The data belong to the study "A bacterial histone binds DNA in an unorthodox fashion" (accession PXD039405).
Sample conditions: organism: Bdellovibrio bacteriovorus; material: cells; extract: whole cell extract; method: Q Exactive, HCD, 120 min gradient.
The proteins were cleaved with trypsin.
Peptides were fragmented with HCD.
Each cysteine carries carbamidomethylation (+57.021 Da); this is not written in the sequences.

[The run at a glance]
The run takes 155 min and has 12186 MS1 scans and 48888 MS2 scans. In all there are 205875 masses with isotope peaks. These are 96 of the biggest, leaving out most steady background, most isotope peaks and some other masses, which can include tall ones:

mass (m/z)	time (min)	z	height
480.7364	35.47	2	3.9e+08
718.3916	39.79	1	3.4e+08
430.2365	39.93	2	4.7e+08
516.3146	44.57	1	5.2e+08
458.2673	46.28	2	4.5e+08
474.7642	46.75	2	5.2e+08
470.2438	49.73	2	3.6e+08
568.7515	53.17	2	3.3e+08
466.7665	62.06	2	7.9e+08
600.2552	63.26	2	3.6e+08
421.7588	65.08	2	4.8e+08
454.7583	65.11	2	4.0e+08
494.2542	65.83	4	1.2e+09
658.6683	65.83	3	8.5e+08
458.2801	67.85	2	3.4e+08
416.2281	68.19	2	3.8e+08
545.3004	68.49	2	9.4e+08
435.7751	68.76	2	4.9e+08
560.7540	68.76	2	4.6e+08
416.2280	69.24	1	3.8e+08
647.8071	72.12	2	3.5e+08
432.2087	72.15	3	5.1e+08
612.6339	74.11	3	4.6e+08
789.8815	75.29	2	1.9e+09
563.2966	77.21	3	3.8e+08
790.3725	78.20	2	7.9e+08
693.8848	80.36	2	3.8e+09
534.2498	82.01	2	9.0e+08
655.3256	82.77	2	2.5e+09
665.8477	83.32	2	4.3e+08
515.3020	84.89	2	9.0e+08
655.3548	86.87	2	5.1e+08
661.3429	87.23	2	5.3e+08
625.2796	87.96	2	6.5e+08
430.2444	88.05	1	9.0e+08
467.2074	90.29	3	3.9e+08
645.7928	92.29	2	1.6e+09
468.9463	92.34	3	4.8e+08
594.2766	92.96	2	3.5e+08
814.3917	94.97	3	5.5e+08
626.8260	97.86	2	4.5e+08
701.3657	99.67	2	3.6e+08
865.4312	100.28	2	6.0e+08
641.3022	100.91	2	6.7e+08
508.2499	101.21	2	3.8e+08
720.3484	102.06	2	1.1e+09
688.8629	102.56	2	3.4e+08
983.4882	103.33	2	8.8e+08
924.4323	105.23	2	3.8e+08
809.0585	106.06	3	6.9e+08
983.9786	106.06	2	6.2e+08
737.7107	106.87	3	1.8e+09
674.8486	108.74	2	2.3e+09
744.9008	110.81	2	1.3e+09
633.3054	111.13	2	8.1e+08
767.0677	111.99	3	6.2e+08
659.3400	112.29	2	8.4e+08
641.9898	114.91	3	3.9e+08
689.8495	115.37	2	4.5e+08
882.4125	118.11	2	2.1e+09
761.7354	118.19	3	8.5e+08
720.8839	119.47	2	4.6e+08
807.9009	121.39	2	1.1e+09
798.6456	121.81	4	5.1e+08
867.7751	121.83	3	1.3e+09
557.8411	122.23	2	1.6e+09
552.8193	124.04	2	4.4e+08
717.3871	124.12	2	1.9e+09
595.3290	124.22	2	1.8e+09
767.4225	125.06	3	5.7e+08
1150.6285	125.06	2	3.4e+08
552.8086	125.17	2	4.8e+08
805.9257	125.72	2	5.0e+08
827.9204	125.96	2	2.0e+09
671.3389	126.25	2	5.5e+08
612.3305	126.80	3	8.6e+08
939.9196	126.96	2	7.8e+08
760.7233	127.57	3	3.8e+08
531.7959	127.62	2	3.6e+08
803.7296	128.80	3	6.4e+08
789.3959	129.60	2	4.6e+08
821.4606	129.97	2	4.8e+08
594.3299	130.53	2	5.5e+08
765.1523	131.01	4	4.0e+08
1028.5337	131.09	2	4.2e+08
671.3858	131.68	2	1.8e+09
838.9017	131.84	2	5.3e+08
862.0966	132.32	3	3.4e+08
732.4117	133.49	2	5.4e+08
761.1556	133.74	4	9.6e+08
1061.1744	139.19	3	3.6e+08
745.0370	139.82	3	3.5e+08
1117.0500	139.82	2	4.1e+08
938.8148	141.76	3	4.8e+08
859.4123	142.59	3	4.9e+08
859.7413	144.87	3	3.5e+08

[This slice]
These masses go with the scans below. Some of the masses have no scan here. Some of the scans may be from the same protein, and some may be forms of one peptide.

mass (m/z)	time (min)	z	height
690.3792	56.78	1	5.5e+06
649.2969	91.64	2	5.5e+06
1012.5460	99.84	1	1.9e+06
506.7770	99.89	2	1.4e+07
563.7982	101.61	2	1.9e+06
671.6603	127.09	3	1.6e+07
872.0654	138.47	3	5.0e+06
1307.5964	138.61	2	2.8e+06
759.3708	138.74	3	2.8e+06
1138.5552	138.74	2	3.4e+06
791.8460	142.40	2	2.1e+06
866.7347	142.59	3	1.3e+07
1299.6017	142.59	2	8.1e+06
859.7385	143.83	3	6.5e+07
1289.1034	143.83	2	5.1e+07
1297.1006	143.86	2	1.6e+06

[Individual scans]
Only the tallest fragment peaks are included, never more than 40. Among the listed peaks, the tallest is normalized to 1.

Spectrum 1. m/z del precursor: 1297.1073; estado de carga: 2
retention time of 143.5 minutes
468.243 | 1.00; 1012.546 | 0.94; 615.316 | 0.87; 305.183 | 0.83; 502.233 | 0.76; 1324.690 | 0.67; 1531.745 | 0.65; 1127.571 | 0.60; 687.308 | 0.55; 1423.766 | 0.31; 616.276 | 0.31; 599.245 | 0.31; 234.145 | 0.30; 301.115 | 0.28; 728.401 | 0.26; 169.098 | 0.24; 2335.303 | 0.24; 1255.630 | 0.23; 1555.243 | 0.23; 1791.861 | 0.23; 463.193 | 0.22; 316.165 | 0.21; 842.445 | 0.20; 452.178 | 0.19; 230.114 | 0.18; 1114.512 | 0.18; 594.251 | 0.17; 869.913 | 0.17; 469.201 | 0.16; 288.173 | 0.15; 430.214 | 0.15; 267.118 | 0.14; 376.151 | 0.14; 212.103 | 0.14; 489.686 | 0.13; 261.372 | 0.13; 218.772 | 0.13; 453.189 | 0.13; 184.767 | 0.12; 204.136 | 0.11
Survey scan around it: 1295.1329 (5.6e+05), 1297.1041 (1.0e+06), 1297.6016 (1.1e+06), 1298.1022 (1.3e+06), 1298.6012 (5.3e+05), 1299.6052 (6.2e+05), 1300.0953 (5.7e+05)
Matched peaks:
mz,ion
234.145,y2
305.183,y3
468.243,y4
615.316,y5
728.401,y6
842.445,y7
1012.546,y9
1127.571,y10
1255.630,y11
1531.745,y13
1791.861,y15
301.115,b3
469.201,b5
616.276,b6
687.308,b7
452.178,b5-NH3
599.245,b6-NH3
169.098,internal PA
212.103,internal NP
316.165,internal PAF
376.151,internal DLM[+15.9949]
502.233,internal PAFAD
Leading candidate: DANPAFADLM[+15.9949]FEQN[+0.9840]GLNLFYASK
Match probability: 0.90
Next best: none in contention
Protein: Major outer membrane protein (Bd0427, Q6MQN4)

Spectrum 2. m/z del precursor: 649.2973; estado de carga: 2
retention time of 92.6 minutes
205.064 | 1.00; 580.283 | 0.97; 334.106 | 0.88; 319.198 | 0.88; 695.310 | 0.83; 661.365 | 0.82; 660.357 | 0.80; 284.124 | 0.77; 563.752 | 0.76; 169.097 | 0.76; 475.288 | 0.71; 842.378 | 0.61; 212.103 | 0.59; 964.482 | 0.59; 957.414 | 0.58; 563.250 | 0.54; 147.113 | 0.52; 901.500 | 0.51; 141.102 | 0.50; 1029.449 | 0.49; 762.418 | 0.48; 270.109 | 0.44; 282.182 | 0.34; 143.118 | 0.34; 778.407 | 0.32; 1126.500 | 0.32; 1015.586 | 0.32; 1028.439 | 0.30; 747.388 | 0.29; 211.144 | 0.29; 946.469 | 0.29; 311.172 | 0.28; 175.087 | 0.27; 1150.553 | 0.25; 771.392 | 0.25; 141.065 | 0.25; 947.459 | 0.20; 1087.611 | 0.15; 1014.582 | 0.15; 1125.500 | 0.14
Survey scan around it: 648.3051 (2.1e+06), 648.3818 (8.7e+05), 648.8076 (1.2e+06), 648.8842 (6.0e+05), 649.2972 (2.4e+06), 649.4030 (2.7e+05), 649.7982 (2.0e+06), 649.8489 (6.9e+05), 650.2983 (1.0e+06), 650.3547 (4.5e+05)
Matched peaks:
mz,ion
147.113,y1
319.198,y3
475.288,y5
661.365,y6
762.418,y7
964.482,y8
1150.553,y10
205.064,b2
334.106,b3
946.469,y8-H2O
947.459,y8-NH3
141.065,b2-CH4SO
270.109,b3-CH4SO
Leading candidate: M[+15.9949]GEW[+15.9949]TWGVTAK
Match probability: 0.75
Next best: none of these, probability 0.25
Protein: Major outer membrane protein (Bd0427, Q6MQN4), if the peptide is right

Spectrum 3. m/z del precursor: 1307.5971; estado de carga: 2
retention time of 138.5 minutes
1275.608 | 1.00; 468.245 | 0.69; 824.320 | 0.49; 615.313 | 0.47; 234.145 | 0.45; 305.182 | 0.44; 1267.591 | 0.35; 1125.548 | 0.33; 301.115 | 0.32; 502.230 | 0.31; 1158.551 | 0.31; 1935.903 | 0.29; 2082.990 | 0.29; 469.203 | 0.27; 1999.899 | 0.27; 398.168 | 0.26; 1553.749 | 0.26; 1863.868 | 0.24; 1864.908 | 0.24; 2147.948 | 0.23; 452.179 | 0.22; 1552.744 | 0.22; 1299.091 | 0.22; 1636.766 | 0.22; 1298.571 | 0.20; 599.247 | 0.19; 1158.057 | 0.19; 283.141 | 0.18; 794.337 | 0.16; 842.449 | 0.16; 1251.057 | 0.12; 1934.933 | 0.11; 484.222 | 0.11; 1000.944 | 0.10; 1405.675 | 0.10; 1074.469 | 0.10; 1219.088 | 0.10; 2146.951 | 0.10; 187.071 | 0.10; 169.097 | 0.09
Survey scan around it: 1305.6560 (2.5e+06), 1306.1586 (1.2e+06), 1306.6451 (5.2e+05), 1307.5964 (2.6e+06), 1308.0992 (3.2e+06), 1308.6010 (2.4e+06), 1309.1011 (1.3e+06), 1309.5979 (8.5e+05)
Compared with scan 1, the neutral mass is about 20.98 Da heavier. The peaks in common include scan 1's b3, b5, y2, y3, y4, y5 and y7. Moved by the same mass: that scan's y13 to 1552.744.
Matched peaks:
mz,ion
234.145,y2
305.182,y3
468.245,y4
615.313,y5
842.449,y7
1405.675,y12
1552.744,y13
187.071,b2
301.115,b3
398.168,b4
469.203,b5
1999.899,b18
2146.951,b19
1934.933,y17-CH4SO
452.179,b5-NH3
599.247,b6-NH3
1299.091,precursor-NH3 2+
169.097,internal PA
283.141,internal ANP
502.230,internal PAFAD
1553.749,y13 13C
2147.948,b19 13C
Leading candidate: DANPAFADLM[+15.9949]FEQNGLNLFYASK with a sodium ion in place of a proton (+21.982 Da) (unlocalised)
Match probability: 0.90
Next best: none in contention
Protein: Major outer membrane protein (Bd0427, Q6MQN4)

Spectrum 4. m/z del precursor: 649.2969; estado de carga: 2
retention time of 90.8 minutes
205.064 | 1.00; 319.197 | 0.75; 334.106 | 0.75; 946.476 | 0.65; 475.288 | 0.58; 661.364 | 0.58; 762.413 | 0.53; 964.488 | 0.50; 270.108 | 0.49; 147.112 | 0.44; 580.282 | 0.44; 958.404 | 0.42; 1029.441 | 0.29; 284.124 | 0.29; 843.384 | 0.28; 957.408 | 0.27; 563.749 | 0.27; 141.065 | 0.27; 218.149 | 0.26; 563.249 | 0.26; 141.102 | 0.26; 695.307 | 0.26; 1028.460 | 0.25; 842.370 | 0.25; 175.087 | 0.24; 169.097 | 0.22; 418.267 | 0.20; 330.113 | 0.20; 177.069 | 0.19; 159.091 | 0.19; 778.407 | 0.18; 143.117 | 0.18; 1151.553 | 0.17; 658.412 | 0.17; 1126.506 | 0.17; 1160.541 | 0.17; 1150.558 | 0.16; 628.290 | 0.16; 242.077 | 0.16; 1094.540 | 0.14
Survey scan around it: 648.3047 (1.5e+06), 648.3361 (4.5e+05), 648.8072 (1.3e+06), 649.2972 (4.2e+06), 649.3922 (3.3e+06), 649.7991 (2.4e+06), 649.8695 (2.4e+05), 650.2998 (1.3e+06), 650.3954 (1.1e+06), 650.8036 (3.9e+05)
Matched peaks:
mz,ion
147.112,y1
218.149,y2
319.197,y3
418.267,y4
475.288,y5
661.364,y6
762.413,y7
964.488,y8
1150.558,y10
205.064,b2
334.106,b3
946.476,y8-H2O
141.065,b2-CH4SO
270.108,b3-CH4SO
177.069,a2
159.091,W immonium
1151.553,y10 13C
Leading candidate: M[+15.9949]GEW[+15.9949]TWGVTAK
Match probability: 0.75
Next best: none of these, probability 0.25
Protein: Major outer membrane protein (Bd0427, Q6MQN4), if the peptide is right

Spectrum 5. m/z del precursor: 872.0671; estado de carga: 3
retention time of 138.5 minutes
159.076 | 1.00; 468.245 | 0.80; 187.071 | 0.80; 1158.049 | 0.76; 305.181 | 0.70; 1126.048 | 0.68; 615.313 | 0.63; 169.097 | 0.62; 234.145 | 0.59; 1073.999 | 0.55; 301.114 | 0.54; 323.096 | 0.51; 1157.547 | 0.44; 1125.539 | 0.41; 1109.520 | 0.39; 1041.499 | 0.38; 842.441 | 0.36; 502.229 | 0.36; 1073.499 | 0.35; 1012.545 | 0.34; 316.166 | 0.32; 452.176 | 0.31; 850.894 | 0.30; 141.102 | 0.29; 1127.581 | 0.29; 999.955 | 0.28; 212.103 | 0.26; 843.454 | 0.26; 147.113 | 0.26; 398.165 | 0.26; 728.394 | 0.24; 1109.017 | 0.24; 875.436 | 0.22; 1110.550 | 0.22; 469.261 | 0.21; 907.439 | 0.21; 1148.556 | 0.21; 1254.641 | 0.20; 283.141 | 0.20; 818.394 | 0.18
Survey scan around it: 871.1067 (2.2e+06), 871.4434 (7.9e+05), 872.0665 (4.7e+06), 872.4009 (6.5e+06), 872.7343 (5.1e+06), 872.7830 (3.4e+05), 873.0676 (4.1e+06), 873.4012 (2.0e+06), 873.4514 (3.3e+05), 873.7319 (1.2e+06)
The same neutral mass as scan 3, at another charge and at about the same time. Recurring here: scan 3's b2, b3, b4, y2, y3, y4, y5 and y7.
Matched peaks:
mz,ion
147.113,y1
234.145,y2
305.181,y3
468.245,y4
615.313,y5
728.394,y6
842.441,y7
1012.545,y9
1254.641,y11
999.955,y17 2+
1073.499,y18 2+
1109.017,y19 2+
1157.547,y20 2+
187.071,b2
301.114,b3
398.165,b4
469.261,y8-H2O 2+
1041.499,y18-CH4SO 2+
1125.539,y20-CH4SO 2+
452.176,b5-NH3
159.076,a2
141.102,internal PA-CO
169.097,internal PA
212.103,internal NP
283.141,internal ANP
316.166,internal PAF
502.229,internal PAFAD
1073.999,y18 2+ 13C
1109.520,y19 2+ 13C
1126.048,y20-CH4SO 2+ 13C
1158.049,y20 2+ 13C
Leading candidate: DANPAFADLM[+15.9949]FEQNGLNLFYASK and a sodium ion in place of a proton (+21.982 Da), position not fixed by the fragments
Match probability: 0.90
Next best: none in contention
Protein: Major outer membrane protein (Bd0427, Q6MQN4)

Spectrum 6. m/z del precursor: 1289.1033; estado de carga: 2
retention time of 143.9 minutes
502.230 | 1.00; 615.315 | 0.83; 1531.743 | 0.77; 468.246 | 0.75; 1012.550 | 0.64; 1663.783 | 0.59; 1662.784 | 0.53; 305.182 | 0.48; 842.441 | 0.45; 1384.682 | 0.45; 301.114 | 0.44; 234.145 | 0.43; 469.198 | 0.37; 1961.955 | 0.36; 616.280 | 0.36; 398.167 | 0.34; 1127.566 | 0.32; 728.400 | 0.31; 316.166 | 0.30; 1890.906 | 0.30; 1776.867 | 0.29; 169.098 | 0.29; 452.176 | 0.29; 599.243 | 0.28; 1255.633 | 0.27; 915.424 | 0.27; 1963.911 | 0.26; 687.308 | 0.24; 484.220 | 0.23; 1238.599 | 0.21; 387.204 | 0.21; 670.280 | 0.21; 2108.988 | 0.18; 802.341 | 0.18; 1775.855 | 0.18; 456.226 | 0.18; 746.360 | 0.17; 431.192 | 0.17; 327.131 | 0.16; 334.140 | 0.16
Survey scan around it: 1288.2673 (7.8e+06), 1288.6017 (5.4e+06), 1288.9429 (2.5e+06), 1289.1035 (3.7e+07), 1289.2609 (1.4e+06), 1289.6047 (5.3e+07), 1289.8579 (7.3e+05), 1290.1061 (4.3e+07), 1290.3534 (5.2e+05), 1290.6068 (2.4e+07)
Compared with scan 1, this peptide measures about 16.01 Da lighter. Recurring here: that scan's y4, y5, y6, y7, y9, y10, y11 and y13. Moved by the same mass: that scan's y15 to 1775.855.
Matched peaks:
mz,ion
234.145,y2
305.182,y3
468.246,y4
615.315,y5
728.400,y6
842.441,y7
1012.550,y9
1127.566,y10
1255.633,y11
1384.682,y12
1531.743,y13
1662.784,y14
1775.855,y15
1890.906,y16
1961.955,y17
2108.988,y18
301.114,b3
398.167,b4
469.198,b5
616.280,b6
687.308,b7
802.341,b8
915.424,b9
1238.599,y11-NH3
452.176,b5-NH3
599.243,b6-NH3
670.280,b7-NH3
169.098,internal PA
316.166,internal PAF
334.140,internal FAD
387.204,internal PAFA
502.230,internal PAFAD
1663.783,y14 13C
1776.867,y15 13C
Leading candidate: DANPAFADLMFEQN[+0.9840]GLNLFYASK
Match probability: 0.99
Next best: none in contention
Protein: Major outer membrane protein (Bd0427, Q6MQN4)

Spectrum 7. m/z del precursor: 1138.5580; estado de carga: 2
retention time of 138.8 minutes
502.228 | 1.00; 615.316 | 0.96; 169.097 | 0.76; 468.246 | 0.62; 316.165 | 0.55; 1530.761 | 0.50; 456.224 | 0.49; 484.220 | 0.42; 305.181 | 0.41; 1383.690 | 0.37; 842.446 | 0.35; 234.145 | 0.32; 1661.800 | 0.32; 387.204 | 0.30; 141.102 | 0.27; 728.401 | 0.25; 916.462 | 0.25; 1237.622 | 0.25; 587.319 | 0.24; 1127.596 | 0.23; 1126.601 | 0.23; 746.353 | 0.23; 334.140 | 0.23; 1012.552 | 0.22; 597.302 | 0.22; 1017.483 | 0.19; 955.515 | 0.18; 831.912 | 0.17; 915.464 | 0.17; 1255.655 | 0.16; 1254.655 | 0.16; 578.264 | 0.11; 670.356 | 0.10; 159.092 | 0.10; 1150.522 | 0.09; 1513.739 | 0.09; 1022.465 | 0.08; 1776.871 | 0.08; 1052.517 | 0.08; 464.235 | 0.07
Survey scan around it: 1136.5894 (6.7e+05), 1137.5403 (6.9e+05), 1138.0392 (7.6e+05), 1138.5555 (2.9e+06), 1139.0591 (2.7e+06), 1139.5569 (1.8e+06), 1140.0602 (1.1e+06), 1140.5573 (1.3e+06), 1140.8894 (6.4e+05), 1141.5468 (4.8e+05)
Compared with scan 6, the neutral mass is about 301.09 Da lighter. Shared peaks include scan 6's y2, y3, y4, y6, y7 and y9.
Matched peaks:
mz,ion
234.145,y2
305.181,y3
468.246,y4
728.401,y6
842.446,y7
955.515,y8
1012.552,y9
1126.601,y10
1254.655,y11
1383.690,y12
1530.761,y13
169.097,b2
316.165,b3
387.204,b4
502.228,b5
615.316,b6
746.353,b7
1022.465,b9
1150.522,b10
1661.800,b15
1237.622,y11-NH3
1513.739,y13-NH3
484.220,b5-H2O
597.302,b6-H2O
141.102,a2
587.319,a6
334.140,internal FAD
1127.596,y10 13C
1255.655,y11 13C
Leading candidate: PAFADLMFEQNGLNLFYASK
Match probability: 0.99
Next best: none in contention
Protein: Major outer membrane protein (Bd0427, Q6MQN4)

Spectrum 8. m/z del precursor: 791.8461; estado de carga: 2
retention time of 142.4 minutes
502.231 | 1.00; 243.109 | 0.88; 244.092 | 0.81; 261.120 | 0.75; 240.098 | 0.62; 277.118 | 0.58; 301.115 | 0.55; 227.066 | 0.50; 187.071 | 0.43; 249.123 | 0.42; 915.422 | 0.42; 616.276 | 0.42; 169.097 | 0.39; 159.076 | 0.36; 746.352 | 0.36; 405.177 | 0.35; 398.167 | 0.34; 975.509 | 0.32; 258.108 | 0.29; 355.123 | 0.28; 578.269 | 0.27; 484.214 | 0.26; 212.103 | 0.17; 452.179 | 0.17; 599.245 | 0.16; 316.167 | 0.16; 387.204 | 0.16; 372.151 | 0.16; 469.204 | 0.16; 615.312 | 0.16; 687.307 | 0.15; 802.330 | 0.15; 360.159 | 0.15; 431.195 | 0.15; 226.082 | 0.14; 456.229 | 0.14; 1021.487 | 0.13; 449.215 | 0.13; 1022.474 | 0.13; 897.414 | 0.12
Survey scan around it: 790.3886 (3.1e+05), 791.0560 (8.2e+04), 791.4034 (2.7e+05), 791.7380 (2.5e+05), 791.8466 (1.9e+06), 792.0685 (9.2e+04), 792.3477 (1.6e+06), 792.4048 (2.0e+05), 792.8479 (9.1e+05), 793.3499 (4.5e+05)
Relative to scan 6, this peptide measures about 994.51 Da lighter. Recurring here: that scan's b3, b4, b5, b6, b7, b8 and b9. Shifted by that mass: scan 6's y11 to 261.120 (y2 here).
Matched peaks:
mz,ion
261.120,y2
187.071,b2
301.115,b3
398.167,b4
469.204,b5
616.276,b6
687.307,b7
802.330,b8
915.422,b9
243.109,y2-H2O
244.092,y2-NH3
372.151,y3-H2O
452.179,b5-NH3
599.245,b6-NH3
897.414,b9-H2O
159.076,a2
316.167,internal PAF
360.159,internal DLM
387.204,internal PAFA
405.177,internal FEQ
431.195,internal ADLM
502.231,internal PAFAD
615.312,internal PAFADL
Leading candidate: DANPAFADLMFEQN
Match probability: 0.99
Next best: none in contention
Protein: Major outer membrane protein (Bd0427, Q6MQN4)

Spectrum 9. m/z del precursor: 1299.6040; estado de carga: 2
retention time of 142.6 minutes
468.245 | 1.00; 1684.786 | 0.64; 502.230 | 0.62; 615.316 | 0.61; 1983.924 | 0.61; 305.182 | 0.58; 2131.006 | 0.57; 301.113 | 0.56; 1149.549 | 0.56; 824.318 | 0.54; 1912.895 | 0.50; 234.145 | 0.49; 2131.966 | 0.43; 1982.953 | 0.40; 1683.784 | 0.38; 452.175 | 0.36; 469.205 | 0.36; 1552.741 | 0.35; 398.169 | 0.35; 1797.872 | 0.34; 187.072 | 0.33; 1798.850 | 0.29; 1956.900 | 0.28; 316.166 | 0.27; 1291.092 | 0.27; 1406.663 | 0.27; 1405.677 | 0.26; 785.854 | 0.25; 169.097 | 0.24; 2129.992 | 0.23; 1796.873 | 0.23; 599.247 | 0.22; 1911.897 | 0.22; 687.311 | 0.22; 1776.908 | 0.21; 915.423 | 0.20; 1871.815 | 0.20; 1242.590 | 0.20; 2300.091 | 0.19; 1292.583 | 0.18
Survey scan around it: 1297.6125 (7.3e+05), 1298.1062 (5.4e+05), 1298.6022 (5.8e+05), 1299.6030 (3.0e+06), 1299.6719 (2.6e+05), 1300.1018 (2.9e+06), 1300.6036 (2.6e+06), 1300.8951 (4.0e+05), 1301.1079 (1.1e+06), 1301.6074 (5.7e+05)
Compared with scan 5, the neutral mass is about 15.99 Da lighter. The peaks in common include that scan's b2, b3, b4, y2, y3, y4 and y5. Moved by the same mass, divided by the ion's charge: scan 5's y20 2+ to 1149.549.
Matched peaks:
mz,ion
234.145,y2
305.182,y3
468.245,y4
615.316,y5
1405.677,y12
1552.741,y13
1683.784,y14
1796.873,y15
1911.897,y16
2129.992,y18
1149.549,y20 2+
187.072,b2
301.113,b3
398.169,b4
469.205,b5
687.311,b7
915.423,b9
452.175,b5-NH3
599.247,b6-NH3
1291.092,precursor-NH3 2+
169.097,internal PA
316.166,internal PAF
502.230,internal PAFAD
1684.786,y14 13C
1797.872,y15 13C
2131.006,y18 13C
Leading candidate: DANPAFADLMFEQNGLNLFYASK and a sodium ion in place of a proton (+21.982 Da), position not fixed by the fragments
Match probability: 0.90
Next best: none in contention
Protein: Major outer membrane protein (Bd0427, Q6MQN4)

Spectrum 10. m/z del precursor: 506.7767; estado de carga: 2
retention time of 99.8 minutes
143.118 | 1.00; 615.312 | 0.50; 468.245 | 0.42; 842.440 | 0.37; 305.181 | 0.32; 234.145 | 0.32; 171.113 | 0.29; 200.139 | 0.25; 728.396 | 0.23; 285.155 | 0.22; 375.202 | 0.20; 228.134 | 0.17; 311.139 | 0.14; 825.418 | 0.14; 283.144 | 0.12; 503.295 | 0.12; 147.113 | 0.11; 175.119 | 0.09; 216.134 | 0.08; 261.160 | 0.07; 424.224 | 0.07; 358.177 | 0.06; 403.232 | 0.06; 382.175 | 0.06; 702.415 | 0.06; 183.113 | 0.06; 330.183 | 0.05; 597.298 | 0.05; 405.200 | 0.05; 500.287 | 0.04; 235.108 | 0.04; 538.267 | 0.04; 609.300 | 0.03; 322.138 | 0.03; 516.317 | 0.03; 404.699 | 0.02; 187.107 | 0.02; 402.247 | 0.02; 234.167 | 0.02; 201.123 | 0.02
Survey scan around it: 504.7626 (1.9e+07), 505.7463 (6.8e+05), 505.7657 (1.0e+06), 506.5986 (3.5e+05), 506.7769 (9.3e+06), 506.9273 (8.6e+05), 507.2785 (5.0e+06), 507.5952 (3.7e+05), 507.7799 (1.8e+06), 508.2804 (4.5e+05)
Compared with scan 7, this peptide measures about 1263.56 Da lighter. Recurring here: scan 7's y2, y3, y4, y6 and y7.
Matched peaks:
mz,ion
147.113,y1
234.145,y2
305.181,y3
468.245,y4
615.312,y5
728.396,y6
842.440,y7
171.113,b2
285.155,b3
216.134,y2-H2O
597.298,y5-H2O
825.418,y7-NH3
143.118,a2
200.139,internal LN-CO
228.134,internal LN
235.108,internal YA
261.160,internal LF
283.144,internal FY-CO
311.139,internal FY
322.138,internal YAS
375.202,internal NLF
382.175,internal FYA
424.224,internal LFY
538.267,internal NLFY
Leading candidate: GLNLFYASK
Match probability: 0.99
Next best: none in contention
Protein: Major outer membrane protein (Bd0427, Q6MQN4)

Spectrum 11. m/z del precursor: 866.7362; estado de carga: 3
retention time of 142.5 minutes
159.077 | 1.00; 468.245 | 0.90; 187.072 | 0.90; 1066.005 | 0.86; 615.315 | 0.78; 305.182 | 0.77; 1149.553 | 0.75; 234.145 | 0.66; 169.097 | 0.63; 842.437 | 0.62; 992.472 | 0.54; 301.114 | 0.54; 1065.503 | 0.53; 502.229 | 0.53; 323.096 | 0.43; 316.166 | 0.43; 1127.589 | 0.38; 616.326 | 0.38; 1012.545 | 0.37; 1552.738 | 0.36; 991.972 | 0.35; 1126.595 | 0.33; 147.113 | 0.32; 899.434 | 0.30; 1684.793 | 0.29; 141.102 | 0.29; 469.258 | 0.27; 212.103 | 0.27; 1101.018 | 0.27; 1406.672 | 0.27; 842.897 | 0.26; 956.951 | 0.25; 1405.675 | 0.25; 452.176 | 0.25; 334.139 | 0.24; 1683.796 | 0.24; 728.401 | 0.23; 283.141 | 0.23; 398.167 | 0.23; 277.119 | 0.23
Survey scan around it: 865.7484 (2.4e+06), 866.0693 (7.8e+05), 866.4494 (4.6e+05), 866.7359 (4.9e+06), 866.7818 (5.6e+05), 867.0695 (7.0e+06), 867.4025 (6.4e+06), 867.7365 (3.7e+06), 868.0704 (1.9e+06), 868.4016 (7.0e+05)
The same neutral mass as scan 9, at another charge and at about the same time. Shared peaks include that scan's y2, y3, y4, y5, y12, y13, y14 and y20 2+.
Matched peaks:
mz,ion
147.113,y1
234.145,y2
305.182,y3
468.245,y4
615.315,y5
728.401,y6
842.437,y7
1012.545,y9
1126.595,y10
1405.675,y12
1552.738,y13
1683.796,y14
991.972,y17 2+
1065.503,y18 2+
1101.018,y19 2+
1149.553,y20 2+
187.072,b2
301.114,b3
398.167,b4
469.258,y8-H2O 2+
452.176,b5-NH3
159.077,a2
141.102,internal PA-CO
169.097,internal PA
212.103,internal NP
283.141,internal ANP
316.166,internal PAF
334.139,internal FAD
502.229,internal PAFAD
992.472,y17 2+ 13C
1066.005,y18 2+ 13C
1127.589,y10 13C
1406.672,y12 13C
1684.793,y14 13C
Leading candidate: DANPAFADLMFEQNGLNLFYASK plus a sodium ion in place of a proton (+21.982 Da), site not determined
Match probability: 0.90
Next best: none in contention
Protein: Major outer membrane protein (Bd0427, Q6MQN4)

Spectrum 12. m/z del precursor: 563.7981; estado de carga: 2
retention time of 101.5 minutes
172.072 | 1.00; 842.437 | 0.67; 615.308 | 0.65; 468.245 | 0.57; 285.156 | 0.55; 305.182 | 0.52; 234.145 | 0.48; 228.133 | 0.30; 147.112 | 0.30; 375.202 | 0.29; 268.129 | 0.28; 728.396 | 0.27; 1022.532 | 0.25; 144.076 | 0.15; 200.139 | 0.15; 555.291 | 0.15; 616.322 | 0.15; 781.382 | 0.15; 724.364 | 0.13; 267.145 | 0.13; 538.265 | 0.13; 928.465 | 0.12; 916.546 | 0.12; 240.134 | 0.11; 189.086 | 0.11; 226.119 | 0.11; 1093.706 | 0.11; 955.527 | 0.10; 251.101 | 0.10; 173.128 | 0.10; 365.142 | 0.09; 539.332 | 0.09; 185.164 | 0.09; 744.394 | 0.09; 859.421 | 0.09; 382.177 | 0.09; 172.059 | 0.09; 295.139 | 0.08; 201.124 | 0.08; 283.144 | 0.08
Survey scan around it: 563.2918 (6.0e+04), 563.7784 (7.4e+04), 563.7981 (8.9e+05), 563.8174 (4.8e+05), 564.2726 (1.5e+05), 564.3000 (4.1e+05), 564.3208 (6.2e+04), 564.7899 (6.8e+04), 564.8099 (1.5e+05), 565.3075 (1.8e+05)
Compared with scan 10, this peptide measures about 114.04 Da heavier. Recurring here: that scan's y1, y2, y3, y4, y5, y6 and y7. Shifted by that mass: scan 10's b2 to 285.156 (b3 here).
Matched peaks:
mz,ion
147.112,y1
234.145,y2
305.182,y3
468.245,y4
615.308,y5
728.396,y6
842.437,y7
955.527,y8
172.072,b2
285.156,b3
267.145,b3-H2O
268.129,b3-NH3
144.076,a2
200.139,internal LN-CO
228.133,internal LN
375.202,internal NLF
382.177,internal FYA
538.265,internal NLFY
Leading candidate: NGLNLFYASK
Match probability: 0.99
Next best: none in contention
Protein: Major outer membrane protein (Bd0427, Q6MQN4)

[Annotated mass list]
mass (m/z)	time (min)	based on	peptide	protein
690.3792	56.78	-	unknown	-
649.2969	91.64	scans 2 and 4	M[+15.9949]GEW[+15.9949]TWGVTAK (uncertain)	Major outer membrane protein (Q6MQN4), if the peptide is right
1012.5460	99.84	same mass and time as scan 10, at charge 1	GLNLFYASK	Major outer membrane protein (Q6MQN4)
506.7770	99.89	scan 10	GLNLFYASK	Major outer membrane protein (Q6MQN4)
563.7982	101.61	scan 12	NGLNLFYASK	Major outer membrane protein (Q6MQN4)
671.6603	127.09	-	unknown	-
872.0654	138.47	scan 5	DANPAFADLM[+15.9949]FEQNGLNLFYASK plus a sodium ion in place of a proton (+21.982 Da), site not determined	Major outer membrane protein (Q6MQN4)
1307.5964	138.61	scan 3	DANPAFADLM[+15.9949]FEQNGLNLFYASK + a sodium ion in place of a proton (+21.982 Da) (site open)	Major outer membrane protein (Q6MQN4)
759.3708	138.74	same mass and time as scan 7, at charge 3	PAFADLMFEQNGLNLFYASK	Major outer membrane protein (Q6MQN4)
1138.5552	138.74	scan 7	PAFADLMFEQNGLNLFYASK	Major outer membrane protein (Q6MQN4)
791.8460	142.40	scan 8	DANPAFADLMFEQN	Major outer membrane protein (Q6MQN4)
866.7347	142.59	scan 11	DANPAFADLMFEQNGLNLFYASK, carrying a sodium ion in place of a proton (+21.982 Da) at an undetermined site	Major outer membrane protein (Q6MQN4)
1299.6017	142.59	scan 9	DANPAFADLMFEQNGLNLFYASK with a sodium ion in place of a proton (+21.982 Da) (unlocalised)	Major outer membrane protein (Q6MQN4)
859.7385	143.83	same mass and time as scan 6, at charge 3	DANPAFADLMFEQN[+0.9840]GLNLFYASK	Major outer membrane protein (Q6MQN4)
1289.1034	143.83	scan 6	DANPAFADLMFEQN[+0.9840]GLNLFYASK	Major outer membrane protein (Q6MQN4)
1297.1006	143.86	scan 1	DANPAFADLM[+15.9949]FEQN[+0.9840]GLNLFYASK	Major outer membrane protein (Q6MQN4)

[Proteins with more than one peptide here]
- Scans 1, 3, 5, 6, 7, 8, 9, 10, 11 and 12: 5 peptides of Major outer membrane protein (Bd0427, Q6MQN4). These scans cover residues 102-124 of its 353 residues. Scans 2 and 4 may belong here too.